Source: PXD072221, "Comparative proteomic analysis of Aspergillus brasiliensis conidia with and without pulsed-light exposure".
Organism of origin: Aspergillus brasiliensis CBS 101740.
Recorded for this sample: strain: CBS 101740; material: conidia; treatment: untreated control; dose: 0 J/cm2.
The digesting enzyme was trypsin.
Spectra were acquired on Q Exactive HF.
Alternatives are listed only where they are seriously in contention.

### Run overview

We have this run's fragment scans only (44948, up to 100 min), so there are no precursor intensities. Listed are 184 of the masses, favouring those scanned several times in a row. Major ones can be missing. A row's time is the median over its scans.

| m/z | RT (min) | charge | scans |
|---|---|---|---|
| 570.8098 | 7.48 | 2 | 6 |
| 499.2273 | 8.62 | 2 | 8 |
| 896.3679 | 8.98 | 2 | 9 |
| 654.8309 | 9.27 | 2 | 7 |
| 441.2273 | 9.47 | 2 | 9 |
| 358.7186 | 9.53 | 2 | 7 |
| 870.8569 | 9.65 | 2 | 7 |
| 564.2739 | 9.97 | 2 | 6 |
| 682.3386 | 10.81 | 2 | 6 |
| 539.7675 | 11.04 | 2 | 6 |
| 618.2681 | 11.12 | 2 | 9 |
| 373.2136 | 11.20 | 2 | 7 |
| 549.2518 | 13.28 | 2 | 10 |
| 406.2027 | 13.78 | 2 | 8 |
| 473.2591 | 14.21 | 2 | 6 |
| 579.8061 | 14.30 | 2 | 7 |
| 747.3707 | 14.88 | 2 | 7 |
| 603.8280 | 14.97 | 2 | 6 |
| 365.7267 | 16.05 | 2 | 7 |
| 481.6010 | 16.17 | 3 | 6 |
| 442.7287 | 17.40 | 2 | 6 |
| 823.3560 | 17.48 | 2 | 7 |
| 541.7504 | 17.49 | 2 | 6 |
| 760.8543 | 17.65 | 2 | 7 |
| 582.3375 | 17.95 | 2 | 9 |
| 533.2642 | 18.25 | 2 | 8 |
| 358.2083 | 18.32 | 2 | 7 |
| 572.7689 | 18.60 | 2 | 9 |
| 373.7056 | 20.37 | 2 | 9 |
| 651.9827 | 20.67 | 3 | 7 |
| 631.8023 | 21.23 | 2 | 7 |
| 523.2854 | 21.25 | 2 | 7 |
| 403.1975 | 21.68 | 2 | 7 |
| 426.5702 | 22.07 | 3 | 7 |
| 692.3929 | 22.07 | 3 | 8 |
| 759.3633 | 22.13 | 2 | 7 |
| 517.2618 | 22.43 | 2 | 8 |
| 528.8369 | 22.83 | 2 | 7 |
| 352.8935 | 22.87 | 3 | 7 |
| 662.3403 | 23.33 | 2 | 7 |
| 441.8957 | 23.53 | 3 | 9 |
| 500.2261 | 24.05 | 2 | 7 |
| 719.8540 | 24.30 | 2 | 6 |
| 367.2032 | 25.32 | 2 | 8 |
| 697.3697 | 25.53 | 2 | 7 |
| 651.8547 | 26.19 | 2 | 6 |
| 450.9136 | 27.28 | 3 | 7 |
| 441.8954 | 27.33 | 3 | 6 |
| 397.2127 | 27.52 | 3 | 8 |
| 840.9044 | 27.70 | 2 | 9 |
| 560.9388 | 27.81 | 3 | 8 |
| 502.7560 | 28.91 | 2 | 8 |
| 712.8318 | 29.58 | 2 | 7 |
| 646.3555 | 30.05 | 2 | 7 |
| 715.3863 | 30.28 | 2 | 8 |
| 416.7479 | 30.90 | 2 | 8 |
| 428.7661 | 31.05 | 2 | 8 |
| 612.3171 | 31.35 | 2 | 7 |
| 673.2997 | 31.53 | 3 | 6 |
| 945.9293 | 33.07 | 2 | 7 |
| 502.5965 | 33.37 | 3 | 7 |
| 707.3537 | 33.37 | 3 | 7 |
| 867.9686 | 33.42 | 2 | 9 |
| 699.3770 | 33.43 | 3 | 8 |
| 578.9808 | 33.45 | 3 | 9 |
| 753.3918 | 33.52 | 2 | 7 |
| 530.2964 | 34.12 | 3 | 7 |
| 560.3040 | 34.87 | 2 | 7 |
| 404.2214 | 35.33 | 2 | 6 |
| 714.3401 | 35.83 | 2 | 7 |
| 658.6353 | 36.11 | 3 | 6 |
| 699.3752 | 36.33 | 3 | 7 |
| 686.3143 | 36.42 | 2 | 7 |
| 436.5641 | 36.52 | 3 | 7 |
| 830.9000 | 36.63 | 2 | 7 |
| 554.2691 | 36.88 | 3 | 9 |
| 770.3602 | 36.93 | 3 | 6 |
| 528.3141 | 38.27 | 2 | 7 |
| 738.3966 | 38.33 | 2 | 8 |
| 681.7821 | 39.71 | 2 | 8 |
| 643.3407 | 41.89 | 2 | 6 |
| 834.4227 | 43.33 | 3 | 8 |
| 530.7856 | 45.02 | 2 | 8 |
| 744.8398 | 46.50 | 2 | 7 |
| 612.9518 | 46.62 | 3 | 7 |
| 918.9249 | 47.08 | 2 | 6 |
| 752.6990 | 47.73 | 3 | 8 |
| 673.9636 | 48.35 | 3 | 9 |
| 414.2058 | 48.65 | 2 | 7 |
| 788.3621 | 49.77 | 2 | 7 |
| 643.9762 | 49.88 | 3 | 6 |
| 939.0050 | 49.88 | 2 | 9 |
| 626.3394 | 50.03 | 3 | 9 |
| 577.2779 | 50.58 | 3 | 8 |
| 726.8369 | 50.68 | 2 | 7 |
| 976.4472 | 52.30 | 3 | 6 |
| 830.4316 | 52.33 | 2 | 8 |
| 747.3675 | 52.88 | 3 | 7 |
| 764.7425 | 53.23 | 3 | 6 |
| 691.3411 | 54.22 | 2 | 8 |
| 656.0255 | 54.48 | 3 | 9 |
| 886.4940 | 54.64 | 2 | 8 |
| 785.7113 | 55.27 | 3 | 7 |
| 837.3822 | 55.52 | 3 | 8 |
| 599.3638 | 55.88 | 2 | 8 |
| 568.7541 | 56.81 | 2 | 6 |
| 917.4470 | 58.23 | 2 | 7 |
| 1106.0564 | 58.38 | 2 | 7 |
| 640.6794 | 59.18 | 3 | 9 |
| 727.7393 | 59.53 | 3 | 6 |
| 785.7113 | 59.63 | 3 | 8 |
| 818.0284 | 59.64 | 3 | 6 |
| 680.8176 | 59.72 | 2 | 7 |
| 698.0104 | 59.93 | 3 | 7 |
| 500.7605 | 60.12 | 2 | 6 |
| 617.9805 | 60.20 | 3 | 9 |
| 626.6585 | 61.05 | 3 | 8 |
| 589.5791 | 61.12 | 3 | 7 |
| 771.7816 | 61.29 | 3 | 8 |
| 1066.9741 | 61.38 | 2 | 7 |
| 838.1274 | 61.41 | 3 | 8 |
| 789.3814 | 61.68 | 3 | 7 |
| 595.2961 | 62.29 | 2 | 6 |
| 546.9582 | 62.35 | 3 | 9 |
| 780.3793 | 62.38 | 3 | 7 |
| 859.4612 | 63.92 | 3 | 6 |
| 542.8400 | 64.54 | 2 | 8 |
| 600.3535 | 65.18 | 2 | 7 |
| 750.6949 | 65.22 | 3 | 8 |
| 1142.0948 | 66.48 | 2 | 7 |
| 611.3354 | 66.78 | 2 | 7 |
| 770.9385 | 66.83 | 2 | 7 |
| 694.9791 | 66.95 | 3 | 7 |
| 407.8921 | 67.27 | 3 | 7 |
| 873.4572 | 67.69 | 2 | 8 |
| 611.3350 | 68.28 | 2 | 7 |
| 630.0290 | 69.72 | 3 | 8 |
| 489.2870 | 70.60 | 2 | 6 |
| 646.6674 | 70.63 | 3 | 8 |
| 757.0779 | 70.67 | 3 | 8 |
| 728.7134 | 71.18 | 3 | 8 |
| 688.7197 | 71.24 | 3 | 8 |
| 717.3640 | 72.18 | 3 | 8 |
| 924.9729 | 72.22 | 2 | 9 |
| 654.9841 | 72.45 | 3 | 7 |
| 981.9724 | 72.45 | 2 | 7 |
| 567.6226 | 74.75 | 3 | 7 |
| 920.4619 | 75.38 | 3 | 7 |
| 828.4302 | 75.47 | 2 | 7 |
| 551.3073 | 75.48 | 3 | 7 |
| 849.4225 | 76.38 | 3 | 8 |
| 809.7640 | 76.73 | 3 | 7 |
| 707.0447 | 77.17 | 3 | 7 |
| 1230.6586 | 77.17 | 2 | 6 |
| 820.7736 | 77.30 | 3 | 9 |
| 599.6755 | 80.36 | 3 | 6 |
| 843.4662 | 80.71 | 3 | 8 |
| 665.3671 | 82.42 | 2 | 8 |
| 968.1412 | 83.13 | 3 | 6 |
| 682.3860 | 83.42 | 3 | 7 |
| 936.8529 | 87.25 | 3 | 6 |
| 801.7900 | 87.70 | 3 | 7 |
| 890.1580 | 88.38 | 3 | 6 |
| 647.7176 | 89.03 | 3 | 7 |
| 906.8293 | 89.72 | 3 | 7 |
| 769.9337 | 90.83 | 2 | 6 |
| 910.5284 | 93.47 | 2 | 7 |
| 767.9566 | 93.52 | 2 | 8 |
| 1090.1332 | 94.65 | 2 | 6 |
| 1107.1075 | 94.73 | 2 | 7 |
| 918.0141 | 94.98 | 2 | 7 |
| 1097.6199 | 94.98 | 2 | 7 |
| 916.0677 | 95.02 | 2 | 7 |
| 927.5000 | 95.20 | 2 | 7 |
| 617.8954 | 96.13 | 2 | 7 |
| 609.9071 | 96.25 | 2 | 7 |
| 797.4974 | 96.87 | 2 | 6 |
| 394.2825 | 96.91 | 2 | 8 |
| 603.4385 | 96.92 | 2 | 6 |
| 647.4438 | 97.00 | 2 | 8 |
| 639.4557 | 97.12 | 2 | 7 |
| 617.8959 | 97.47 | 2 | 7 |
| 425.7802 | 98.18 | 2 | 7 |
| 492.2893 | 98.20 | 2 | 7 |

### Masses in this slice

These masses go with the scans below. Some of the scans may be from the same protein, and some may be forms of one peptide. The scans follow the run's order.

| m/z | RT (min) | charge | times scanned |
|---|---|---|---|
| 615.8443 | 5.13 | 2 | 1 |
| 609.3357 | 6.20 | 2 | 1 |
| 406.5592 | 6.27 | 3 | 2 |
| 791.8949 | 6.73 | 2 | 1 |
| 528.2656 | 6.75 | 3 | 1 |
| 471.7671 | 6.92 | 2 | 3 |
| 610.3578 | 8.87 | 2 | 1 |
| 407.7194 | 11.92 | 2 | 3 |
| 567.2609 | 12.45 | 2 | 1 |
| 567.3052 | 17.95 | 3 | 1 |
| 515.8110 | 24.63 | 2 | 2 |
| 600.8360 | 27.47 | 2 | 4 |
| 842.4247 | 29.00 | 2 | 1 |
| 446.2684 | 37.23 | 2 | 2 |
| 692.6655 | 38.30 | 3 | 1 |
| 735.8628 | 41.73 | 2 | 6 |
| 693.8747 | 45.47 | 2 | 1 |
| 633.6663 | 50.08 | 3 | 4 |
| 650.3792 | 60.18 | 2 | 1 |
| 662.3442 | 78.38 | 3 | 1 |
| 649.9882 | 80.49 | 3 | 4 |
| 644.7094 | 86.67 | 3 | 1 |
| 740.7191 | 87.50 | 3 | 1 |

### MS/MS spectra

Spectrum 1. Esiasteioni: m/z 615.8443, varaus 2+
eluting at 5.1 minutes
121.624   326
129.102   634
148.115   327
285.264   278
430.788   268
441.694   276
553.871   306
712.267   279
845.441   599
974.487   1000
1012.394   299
Explained peaks: y8 at 845.44, y9 +E at 974.49
Peptide: KKEAATDALQR - 60%

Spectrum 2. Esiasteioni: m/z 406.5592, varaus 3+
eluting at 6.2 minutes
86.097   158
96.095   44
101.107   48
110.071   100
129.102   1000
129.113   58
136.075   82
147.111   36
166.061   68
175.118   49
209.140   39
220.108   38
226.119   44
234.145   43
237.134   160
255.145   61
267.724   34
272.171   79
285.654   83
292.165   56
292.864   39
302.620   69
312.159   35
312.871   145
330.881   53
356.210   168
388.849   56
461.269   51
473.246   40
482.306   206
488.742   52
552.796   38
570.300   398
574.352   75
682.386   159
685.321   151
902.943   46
Explained peaks: y1 +R at 175.12, y2 +P at 272.17, y4 +NS at 473.25, y5 +P at 570.30, y5²⁺ at 285.65, y6 +D at 685.32, y8²⁺ +YK at 488.74, y9²⁺ +K at 552.80, y2-NH3 at 255.15, L/I immonium at 86.10, K immonium at 101.11, R immonium at 129.11, Y immonium at 136.08
Peptide: LKYKDPNSPR - 99%

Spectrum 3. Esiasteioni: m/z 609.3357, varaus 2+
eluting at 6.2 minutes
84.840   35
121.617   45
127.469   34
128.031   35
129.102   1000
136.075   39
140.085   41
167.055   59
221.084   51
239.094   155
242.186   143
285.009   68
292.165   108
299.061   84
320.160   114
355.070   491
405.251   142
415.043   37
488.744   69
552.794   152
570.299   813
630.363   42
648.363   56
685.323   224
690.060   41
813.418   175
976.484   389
Same neutral mass as scan 2, in a different charge state and at about the same time. Recurring here: scan 2's y5, y6, y8²⁺ and y9²⁺.
Explained peaks: y5 at 570.30, y6 +D at 685.32, y7 +K at 813.42, y8 +Y at 976.48, y8²⁺ at 488.74, y9²⁺ +K at 552.79, b2 +LK at 242.19, b3 +Y at 405.25, b5 +KD at 648.36, b5-H2O at 630.36, internal-KY at 292.17, Y immonium at 136.08
Peptide: LKYKDPNSPR - 99%

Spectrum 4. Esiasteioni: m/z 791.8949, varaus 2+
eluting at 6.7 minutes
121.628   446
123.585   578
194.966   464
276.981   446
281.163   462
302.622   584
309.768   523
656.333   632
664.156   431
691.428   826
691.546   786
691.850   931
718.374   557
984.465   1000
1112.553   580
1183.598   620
Explained peaks: y6 at 718.37, y8 +EH at 984.47, y9 +K at 1112.55, y10 +A at 1183.60, y12²⁺ +GA at 656.33, y13²⁺ +A at 691.85
Peptide: AEAGAAKEHEETLAR - 90%

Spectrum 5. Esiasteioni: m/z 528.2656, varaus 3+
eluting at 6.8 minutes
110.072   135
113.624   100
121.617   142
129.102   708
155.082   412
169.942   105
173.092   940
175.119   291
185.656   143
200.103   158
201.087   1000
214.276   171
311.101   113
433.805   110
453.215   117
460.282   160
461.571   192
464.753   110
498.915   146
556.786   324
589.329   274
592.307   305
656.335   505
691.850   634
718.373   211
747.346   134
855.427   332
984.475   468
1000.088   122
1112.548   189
Same neutral mass as scan 4, at another charge and at about the same time. Shared peaks include scan 4's y6, y8, y12²⁺ and y13²⁺.
Explained peaks: y1 +R at 175.12, y4 +TLA at 460.28, y5 +E at 589.33, y6 +E at 718.37, y7 +H at 855.43, y8 +E at 984.48, y9²⁺ +K at 556.79, y10²⁺ +A at 592.31, y12²⁺ +GA at 656.34, y13²⁺ +A at 691.85, y13³⁺ at 461.57, b2 +AE at 201.09, b6-H2O at 453.22, a2 at 173.09, internal-AGA at 200.10, H immonium at 110.07
Peptide: AEAGAAKEHEETLAR - 99%

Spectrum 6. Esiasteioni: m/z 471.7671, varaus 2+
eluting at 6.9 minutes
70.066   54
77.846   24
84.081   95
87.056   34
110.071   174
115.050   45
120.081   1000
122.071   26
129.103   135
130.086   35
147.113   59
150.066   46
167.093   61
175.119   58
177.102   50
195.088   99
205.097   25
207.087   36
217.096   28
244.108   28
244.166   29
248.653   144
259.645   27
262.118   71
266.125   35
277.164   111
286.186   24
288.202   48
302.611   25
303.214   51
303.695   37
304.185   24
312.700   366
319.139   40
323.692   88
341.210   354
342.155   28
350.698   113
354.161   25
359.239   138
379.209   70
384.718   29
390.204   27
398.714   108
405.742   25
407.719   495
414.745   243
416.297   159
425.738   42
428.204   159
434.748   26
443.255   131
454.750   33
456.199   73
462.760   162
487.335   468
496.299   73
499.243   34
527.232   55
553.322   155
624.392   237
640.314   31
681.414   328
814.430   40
Explained peaks: y1 +K at 147.11, y2 +R at 303.21, y3 +L at 416.30, y4 +A at 487.34, y5 +H at 624.39, y5²⁺ at 312.70, y6 +G at 681.41, y6²⁺ at 341.21, y7²⁺ +F at 414.75, y8²⁺ +G at 443.26, b2 +GG at 115.05, b3 +F at 262.12, b4 +G at 319.14, b5 +H at 456.20, b6 +A at 527.23, b7 +L at 640.31, b8²⁺ +R at 398.71, y1-H2O at 129.10, y1-NH3 at 130.09, y2-NH3 at 286.19, y5-NH3²⁺ at 304.19, b3-H2O at 244.11, b8-NH3²⁺ at 390.20, a2 at 87.06, a5 at 428.20, a6 at 499.24, precursor-H2O²⁺ at 462.76, internal-GH-CO at 167.09, internal-GF-CO at 177.10, internal-GH at 195.09, internal-GF at 205.10, internal-GHA at 266.13, internal-FGH at 342.16, internal-GHAL at 379.21, K-NH3 immonium at 84.08, H immonium at 110.07, F immonium at 120.08
Peptide: GGFGHALRK - 99%

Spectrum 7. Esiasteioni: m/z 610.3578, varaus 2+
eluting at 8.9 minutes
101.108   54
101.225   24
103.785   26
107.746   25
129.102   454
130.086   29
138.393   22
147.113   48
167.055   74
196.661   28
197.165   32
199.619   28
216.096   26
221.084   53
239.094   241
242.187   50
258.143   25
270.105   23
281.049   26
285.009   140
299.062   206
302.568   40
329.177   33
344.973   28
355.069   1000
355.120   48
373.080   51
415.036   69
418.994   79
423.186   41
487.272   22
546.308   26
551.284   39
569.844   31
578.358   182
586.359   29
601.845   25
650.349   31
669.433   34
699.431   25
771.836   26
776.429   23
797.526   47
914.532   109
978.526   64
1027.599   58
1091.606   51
Explained peaks: y1 +K at 147.11, y3 +M(ox)E at 423.19, y4 +K at 551.28, y5 +V at 650.35, y8 +SQL at 978.53, y9 +L at 1091.61, y9²⁺ at 546.31, b2 +KL at 242.19, b6 at 669.43, b7 +K at 797.53, y1-H2O at 129.10, y1-NH3 at 130.09, y2-H2O at 258.14, y8-CH4SO at 914.53, a1 at 101.11, precursor-CH4SO²⁺ at 578.36, precursor-NH3²⁺ at 601.85
Peptide: KLSQLVKM(ox)EK - 90%

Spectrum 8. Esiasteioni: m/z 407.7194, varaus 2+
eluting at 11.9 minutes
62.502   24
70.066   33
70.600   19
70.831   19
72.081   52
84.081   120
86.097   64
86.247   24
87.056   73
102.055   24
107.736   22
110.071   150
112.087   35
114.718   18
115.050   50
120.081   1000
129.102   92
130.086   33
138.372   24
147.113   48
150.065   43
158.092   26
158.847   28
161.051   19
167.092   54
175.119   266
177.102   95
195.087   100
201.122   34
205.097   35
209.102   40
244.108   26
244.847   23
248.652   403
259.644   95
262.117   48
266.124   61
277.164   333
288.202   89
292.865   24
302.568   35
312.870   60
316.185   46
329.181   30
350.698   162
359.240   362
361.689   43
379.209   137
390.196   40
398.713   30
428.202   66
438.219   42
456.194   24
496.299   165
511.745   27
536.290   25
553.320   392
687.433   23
Compared with scan 6, this peptide measures about 128.10 Da lighter. Recurring here: scan 6's b2, b3 and b5. Moved by the same mass, divided by the ion's charge: that scan's y2 to 175.12 (y1 here), y3 to 288.20 (y2 here), y4 to 359.24 (y3 here), y5 to 496.30 (y4 here), y5²⁺ to 248.65 (y4²⁺ here).
Explained peaks: y1 +R at 175.12, y2 +L at 288.20, y3 +A at 359.24, y4 +H at 496.30, y4²⁺ at 248.65, y5 +G at 553.32, y5²⁺ at 277.16, y6²⁺ +F at 350.70, y7²⁺ +G at 379.21, b2 +GG at 115.05, b3 +F at 262.12, b5 +GH at 456.19, y1-NH3 at 158.09, y5-NH3 at 536.29, b3-H2O at 244.11, a2 at 87.06, a5 at 428.20, precursor-H2O²⁺ at 398.71, internal-GH-CO at 167.09, internal-GF-CO at 177.10, internal-GH at 195.09, internal-GF at 205.10, internal-HA at 209.10, internal-GHA at 266.12, L/I immonium at 86.10, H immonium at 110.07, R-NH3 immonium at 112.09, F immonium at 120.08
Peptide: GGFGHALR - 99%

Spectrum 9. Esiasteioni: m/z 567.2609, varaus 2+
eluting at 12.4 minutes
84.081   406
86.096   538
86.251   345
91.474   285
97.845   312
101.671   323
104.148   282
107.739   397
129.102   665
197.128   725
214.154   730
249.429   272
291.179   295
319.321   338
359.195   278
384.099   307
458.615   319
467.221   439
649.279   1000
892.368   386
Explained peaks: y5 at 649.28, y8 +GAD at 892.37, y1-H2O at 129.10, y3-CH4SO at 359.20, b5-H2O at 467.22, a2 at 214.15, K-NH3 immonium at 84.08, L/I immonium at 86.10
Peptide: QIGADPEM(ox)EK - 60%

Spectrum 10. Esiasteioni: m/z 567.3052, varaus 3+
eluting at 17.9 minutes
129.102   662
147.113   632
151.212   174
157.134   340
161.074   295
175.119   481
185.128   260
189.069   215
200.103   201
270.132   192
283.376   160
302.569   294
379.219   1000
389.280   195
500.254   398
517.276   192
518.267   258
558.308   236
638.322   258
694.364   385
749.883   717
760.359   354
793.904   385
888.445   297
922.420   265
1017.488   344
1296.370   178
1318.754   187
Explained peaks: y1 +R at 175.12, y4 +LND at 517.28, y6 +NE at 760.36, y7 +K at 888.45, y8 +E at 1017.49, y11²⁺ +LEK at 694.36, y13²⁺ +AQ at 793.90, b2 +LA at 185.13, y4-NH3 at 500.25, y12-NH3²⁺ at 749.88, a2 at 157.13, internal-AQ at 200.10
Peptide: LAQLEKEKNELNDR - 99%

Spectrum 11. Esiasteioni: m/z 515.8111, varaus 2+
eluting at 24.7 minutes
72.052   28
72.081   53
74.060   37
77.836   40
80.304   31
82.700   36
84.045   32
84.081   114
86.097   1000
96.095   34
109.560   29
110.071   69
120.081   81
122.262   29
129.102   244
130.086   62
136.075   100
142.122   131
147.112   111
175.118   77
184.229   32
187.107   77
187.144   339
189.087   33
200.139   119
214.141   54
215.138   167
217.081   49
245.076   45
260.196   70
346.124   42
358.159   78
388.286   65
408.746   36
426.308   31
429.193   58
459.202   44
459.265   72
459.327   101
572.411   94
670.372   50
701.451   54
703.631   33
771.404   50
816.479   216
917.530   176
Explained peaks: y1 +K at 147.11, y2 +L at 260.20, y3 +K at 388.29, y4 +A at 459.33, y5 +I at 572.41, y6 +E at 701.45, y7 +D at 816.48, y7²⁺ at 408.75, y8 +T at 917.53, y8²⁺ at 459.27, b2 +IT at 215.14, b4 +DE at 459.20, y1-H2O at 129.10, y1-NH3 at 130.09, a2 at 187.14, internal-TD-CO at 189.09, internal-AK at 200.14, internal-TD at 217.08, internal-DE at 245.08, internal-TDE at 346.12, internal-DEI at 358.16, internal-IAKL at 426.31, internal-DEIA at 429.19, T immonium at 74.06, E-H2O immonium at 84.05, K-NH3 immonium at 84.08, L/I immonium at 86.10
Peptide: ITDEIAKLK - 99%

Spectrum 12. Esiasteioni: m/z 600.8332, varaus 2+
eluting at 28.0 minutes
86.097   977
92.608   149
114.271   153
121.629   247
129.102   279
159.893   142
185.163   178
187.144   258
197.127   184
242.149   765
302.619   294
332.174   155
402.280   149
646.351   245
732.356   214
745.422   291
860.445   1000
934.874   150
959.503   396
Explained peaks: y3 +VRK at 402.28, y5 +DE at 646.35, y6 +V at 745.42, y7 +D at 860.45, y8 +V at 959.50, b3 +GAL at 242.15, y1-H2O at 129.10, L/I immonium at 86.10
Peptide: GALVDVDEVRK - 99%

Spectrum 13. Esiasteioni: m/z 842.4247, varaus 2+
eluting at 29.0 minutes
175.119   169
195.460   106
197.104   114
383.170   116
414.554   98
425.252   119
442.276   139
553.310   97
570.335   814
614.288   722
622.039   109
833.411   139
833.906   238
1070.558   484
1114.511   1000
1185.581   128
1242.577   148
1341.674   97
Explained peaks: y1 +R at 175.12, y4 +PLG at 442.28, y5 +Q at 570.34, y10 at 1070.56, y11 +D at 1185.58, y13 +GV at 1341.67, b6 at 614.29, b11 at 1114.51, b12 +Q at 1242.58, y4-NH3 at 425.25, y5-NH3 at 553.31, b2-NH3 at 197.10, b4-NH3 at 383.17, precursor-H2O²⁺ at 833.41, precursor-NH3²⁺ at 833.91
Peptide: GREGVDLSGQDQPLGR - 90%

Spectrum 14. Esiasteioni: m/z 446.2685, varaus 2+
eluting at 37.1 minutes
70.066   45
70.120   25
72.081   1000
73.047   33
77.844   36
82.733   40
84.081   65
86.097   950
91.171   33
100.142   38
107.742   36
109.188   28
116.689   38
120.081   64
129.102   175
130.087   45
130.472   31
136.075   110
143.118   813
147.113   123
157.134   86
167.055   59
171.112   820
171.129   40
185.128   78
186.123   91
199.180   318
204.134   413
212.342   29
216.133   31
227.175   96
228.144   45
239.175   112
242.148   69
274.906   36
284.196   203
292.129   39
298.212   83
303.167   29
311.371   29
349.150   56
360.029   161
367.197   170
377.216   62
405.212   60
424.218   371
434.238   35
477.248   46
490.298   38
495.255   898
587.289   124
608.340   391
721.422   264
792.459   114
Explained peaks: y1 +K at 147.11, y2 +G at 204.13, y3 +Y at 367.20, y4 +G at 424.22, y5 +A at 495.26, y6 +I at 608.34, y7 +L at 721.42, y8 +A at 792.46, b2 +VA at 171.11, b3 +L at 284.20, y1-H2O at 129.10, y1-NH3 at 130.09, y2-H2O at 186.12, a2 at 143.12, internal-AL-CO at 157.13, internal-AL at 185.13, internal-LI-CO at 199.18, internal-LI at 227.18, internal-IAG at 242.15, internal-AGY at 292.13, internal-ALI at 298.21, internal-AGYG at 349.15, internal-IAGY at 405.21, V immonium at 72.08, K-NH3 immonium at 84.08, L/I immonium at 86.10, Y immonium at 136.08
Peptide: VALIAGYGK - 99%

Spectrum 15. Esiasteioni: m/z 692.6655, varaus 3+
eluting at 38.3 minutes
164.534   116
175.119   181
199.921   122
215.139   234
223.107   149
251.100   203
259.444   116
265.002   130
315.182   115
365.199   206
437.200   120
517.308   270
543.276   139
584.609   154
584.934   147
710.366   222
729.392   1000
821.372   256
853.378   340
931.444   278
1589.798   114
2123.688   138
Explained peaks: y1 +R at 175.12, y4 +TLQ at 517.31, y6 +PD at 729.39, y6²⁺ at 365.20, y8 +SD at 931.44, b2 +YS at 251.10, a2 at 223.11, internal-TL at 215.14
Peptide: YSAQM(ox)HAINLSDPDTLQR - 90%

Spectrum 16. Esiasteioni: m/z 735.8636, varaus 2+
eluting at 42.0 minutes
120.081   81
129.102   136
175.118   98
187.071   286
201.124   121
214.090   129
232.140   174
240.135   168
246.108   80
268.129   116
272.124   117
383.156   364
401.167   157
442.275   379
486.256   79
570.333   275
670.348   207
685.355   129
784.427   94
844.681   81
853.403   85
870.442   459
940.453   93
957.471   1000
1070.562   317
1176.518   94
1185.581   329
Against scan 13, this peptide measures about 213.12 Da lighter. Recurring here: scan 13's y1, y4, y5, y10 and y11. Shifted by that mass: that scan's b6 to 401.17 (b4 here).
Explained peaks: y1 +R at 175.12, y2 +G at 232.14, y4 +PL at 442.28, y5 +Q at 570.33, y6 +D at 685.36, y8 +GQ at 870.44, y9 +S at 957.47, y10 +L at 1070.56, y11 +D at 1185.58, b2 +EG at 187.07, b4 +VD at 401.17, y8-NH3 at 853.40, y9-NH3 at 940.45, b3-H2O at 268.13, b4-H2O at 383.16, internal-LS at 201.12, internal-GVD at 272.12
Peptide: EGVDLSGQDQPLGR - 99%

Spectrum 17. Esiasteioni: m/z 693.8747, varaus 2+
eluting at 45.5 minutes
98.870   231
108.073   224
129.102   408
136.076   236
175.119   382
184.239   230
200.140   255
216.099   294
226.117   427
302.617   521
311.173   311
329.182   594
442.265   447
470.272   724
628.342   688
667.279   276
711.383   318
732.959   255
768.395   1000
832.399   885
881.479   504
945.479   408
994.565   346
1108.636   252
Explained peaks: y1 +R at 175.12, y4 +PPT at 470.27, y6 +AS at 628.34, y8 +GM(ox) at 832.40, y9 +L at 945.48, b3 +LTN at 329.18, b4 +L at 442.27, y7-CH4SO at 711.38, y8-CH4SO at 768.40, y9-CH4SO at 881.48, y10-CH4SO at 994.57, b3-H2O at 311.17, internal-TN at 216.10
Peptide: LTNLLGM(ox)ASPPTR - 99%

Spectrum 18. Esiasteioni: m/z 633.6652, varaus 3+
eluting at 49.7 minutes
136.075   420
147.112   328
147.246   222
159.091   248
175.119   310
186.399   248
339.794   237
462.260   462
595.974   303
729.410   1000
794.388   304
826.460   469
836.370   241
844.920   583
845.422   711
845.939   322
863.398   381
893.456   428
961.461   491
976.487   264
Explained peaks: y1 +K at 147.11, y7 at 729.41, y8 +P at 826.46, y9²⁺ +P at 462.26, y16²⁺ at 844.92, y17²⁺ +P at 893.46, y3-H2O²⁺ at 159.09, y16²⁺+i at 845.42
Peptide: LPTASQIENPPPPLSSTK plus a sodium ion in place of a proton (+21.982 Da), site not determined - 40%

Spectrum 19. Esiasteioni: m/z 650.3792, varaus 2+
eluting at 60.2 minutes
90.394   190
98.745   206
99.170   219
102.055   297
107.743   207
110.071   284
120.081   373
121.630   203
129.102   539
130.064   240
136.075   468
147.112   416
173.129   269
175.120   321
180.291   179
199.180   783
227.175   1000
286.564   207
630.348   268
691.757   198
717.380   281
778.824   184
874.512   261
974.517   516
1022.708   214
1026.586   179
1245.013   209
Explained peaks: y1 +K at 147.11, y6 at 630.35, y7 +S at 717.38, y10 +GSL at 974.52, b2 +LL at 227.18, y1-H2O at 129.10, a2 at 199.18
Peptide: LLVGSLSPDALSK - 90%

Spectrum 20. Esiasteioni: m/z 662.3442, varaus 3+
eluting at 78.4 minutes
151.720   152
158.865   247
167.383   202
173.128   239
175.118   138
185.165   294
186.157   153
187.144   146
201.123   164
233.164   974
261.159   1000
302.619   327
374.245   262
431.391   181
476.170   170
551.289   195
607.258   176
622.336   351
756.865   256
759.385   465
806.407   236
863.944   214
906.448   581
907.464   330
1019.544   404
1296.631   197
Explained peaks: y1 +R at 175.12, y5 at 551.29, y6 +A at 622.34, y7 +H at 759.39, y8 +F at 906.45, y9 +L at 1019.54, y11 +NY at 1296.63, y13²⁺ +SE at 756.87, y14²⁺ +V at 806.41, b2 +IF at 261.16, b3 +L at 374.25, a2 at 233.16
Peptide: IFLVSENYLFHAAAFSR - 90%

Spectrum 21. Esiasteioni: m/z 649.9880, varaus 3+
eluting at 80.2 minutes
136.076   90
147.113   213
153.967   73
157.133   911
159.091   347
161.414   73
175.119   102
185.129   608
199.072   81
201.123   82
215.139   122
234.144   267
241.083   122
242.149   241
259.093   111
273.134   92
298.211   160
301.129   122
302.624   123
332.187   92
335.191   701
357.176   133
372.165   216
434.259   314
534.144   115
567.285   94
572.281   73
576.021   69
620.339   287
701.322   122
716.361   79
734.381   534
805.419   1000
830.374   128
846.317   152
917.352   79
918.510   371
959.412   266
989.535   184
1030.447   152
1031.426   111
Explained peaks: y1 +K at 147.11, y2 +S at 234.14, y3 +T at 335.19, y4 +V at 434.26, y5 +W at 620.34, y6 +N at 734.38, y7 +A at 805.42, y8 +L at 918.51, y9 +A at 989.54, b2 +AI at 185.13, b3 +I at 298.21, b6 +QDC(cam) at 701.32, b7 +E at 830.37, b8 +E at 959.41, b9 +A at 1030.45, a2 at 157.13, internal-VT at 201.12, internal-EE-H2O at 241.08, internal-IQ at 242.15, internal-EE at 259.09, internal-NW-CO at 273.13, internal-NW at 301.13, internal-IQD at 357.18, internal-ANW at 372.17, W immonium at 159.09
Peptide: AIIQDC(cam)EEALANWVTSK - 99%

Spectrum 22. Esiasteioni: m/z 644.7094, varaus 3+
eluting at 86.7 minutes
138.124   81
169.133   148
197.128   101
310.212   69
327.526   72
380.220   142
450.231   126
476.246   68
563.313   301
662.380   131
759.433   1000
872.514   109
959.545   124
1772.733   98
Explained peaks: y4 at 450.23, y5 +I at 563.31, y6 +V at 662.38, y7 +P at 759.43, y7²⁺ at 380.22, y8 +I at 872.51, y9 +S at 959.55, b5 at 476.25, internal-PV-CO at 169.13, internal-PV at 197.13, internal-IPV at 310.21
Peptide: AASFVLLSALSIPVISTSR - 90%

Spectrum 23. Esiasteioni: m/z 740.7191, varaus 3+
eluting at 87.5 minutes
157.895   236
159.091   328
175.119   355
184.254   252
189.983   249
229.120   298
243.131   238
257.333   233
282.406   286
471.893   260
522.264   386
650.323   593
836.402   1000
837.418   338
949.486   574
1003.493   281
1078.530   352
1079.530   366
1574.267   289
Explained peaks: y1 +R at 175.12, y4 +EAF at 522.26, y5 +Q at 650.32, y6 +W at 836.40, y7 +L at 949.49, y8 +E at 1078.53, internal-EL at 243.13, W immonium at 159.09, y8+i at 1079.53
Peptide: FQQLNVAVELELWQEAFR - 90%

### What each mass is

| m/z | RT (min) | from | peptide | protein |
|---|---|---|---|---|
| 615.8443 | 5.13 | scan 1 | KKEAATDALQR (uncertain) | TIF32, if the peptide is right |
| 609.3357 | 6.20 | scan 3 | LKYKDPNSPR | Sphingolipid long chain base-responsive protein PIL1 (A0A1L9UMG1) |
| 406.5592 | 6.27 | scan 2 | LKYKDPNSPR | Sphingolipid long chain base-responsive protein PIL1 (A0A1L9UMG1) |
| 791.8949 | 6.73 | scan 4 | AEAGAAKEHEETLAR | TIF32 |
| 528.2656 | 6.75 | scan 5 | AEAGAAKEHEETLAR | TIF32 |
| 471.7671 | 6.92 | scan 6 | GGFGHALRK | Sphingolipid long chain base-responsive protein PIL1 (A0A1L9UMG1) |
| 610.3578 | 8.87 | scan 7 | KLSQLVKM(ox)EK | Sphingolipid long chain base-responsive protein PIL1 (A0A1L9UMG1) |
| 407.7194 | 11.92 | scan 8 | GGFGHALR | Sphingolipid long chain base-responsive protein PIL1 (A0A1L9UMG1) |
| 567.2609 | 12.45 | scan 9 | QIGADPEM(ox)EK (uncertain) | TIF32, if the peptide is right |
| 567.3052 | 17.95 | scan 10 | LAQLEKEKNELNDR | TIF32 |
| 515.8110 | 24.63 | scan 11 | ITDEIAKLK | Sphingolipid long chain base-responsive protein PIL1 (A0A1L9UMG1) |
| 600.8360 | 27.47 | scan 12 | GALVDVDEVRK | TIF32 |
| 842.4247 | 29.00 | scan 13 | GREGVDLSGQDQPLGR | Sphingolipid long chain base-responsive protein PIL1 (A0A1L9UMG1) |
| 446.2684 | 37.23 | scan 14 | VALIAGYGK | Sphingolipid long chain base-responsive protein PIL1 (A0A1L9UMG1) |
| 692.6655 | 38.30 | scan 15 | YSAQM(ox)HAINLSDPDTLQR | TIF32 |
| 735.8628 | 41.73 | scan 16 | EGVDLSGQDQPLGR | Sphingolipid long chain base-responsive protein PIL1 (A0A1L9UMG1) |
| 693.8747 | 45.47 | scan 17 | LTNLLGM(ox)ASPPTR | TIF32 |
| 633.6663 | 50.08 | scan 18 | LPTASQIENPPPPLSSTK and a sodium ion in place of a proton (+21.982 Da), position not fixed by the fragments (only a guess) | Sphingolipid long chain base-responsive protein PIL1 (A0A1L9UMG1), if the peptide is right |
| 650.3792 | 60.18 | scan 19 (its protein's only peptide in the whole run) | LLVGSLSPDALSK | Transcription factor BYE1 (A0A1L9V226) (rests on one peptide) |
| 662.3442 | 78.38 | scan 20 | IFLVSENYLFHAAAFSR | TIF32 |
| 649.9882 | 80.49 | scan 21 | AIIQDC(cam)EEALANWVTSK | Sphingolipid long chain base-responsive protein PIL1 (A0A1L9UMG1) |
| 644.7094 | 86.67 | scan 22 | AASFVLLSALSIPVISTSR | TIF32 |
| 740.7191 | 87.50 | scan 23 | FQQLNVAVELELWQEAFR | TIF32 |

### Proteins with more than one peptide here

- Scans 2, 3, 6, 7, 8, 11, 13, 14, 16 and 21: 9 peptides of Sphingolipid long chain base-responsive protein PIL1 (ASPBRDRAFT_673367, A0A1L9UMG1). These scans cover residues 37-45, 58-67, 150-166, 214-222, 250-266 and 290-305 of its 349 residues. Scan 18 may belong here too.
- Scans 4, 5, 10, 12, 15, 17, 20, 22 and 23: 8 peptides of Eukaryotic translation initiation factor 3 subunit A (TIF32, A0A1L9UTE8). These scans cover residues 222-239, 245-262, 293-309, 342-360, 363-373, 379-391, 593-607 and 706-719 of its 1079 residues. Scans 1 and 9 may belong here too.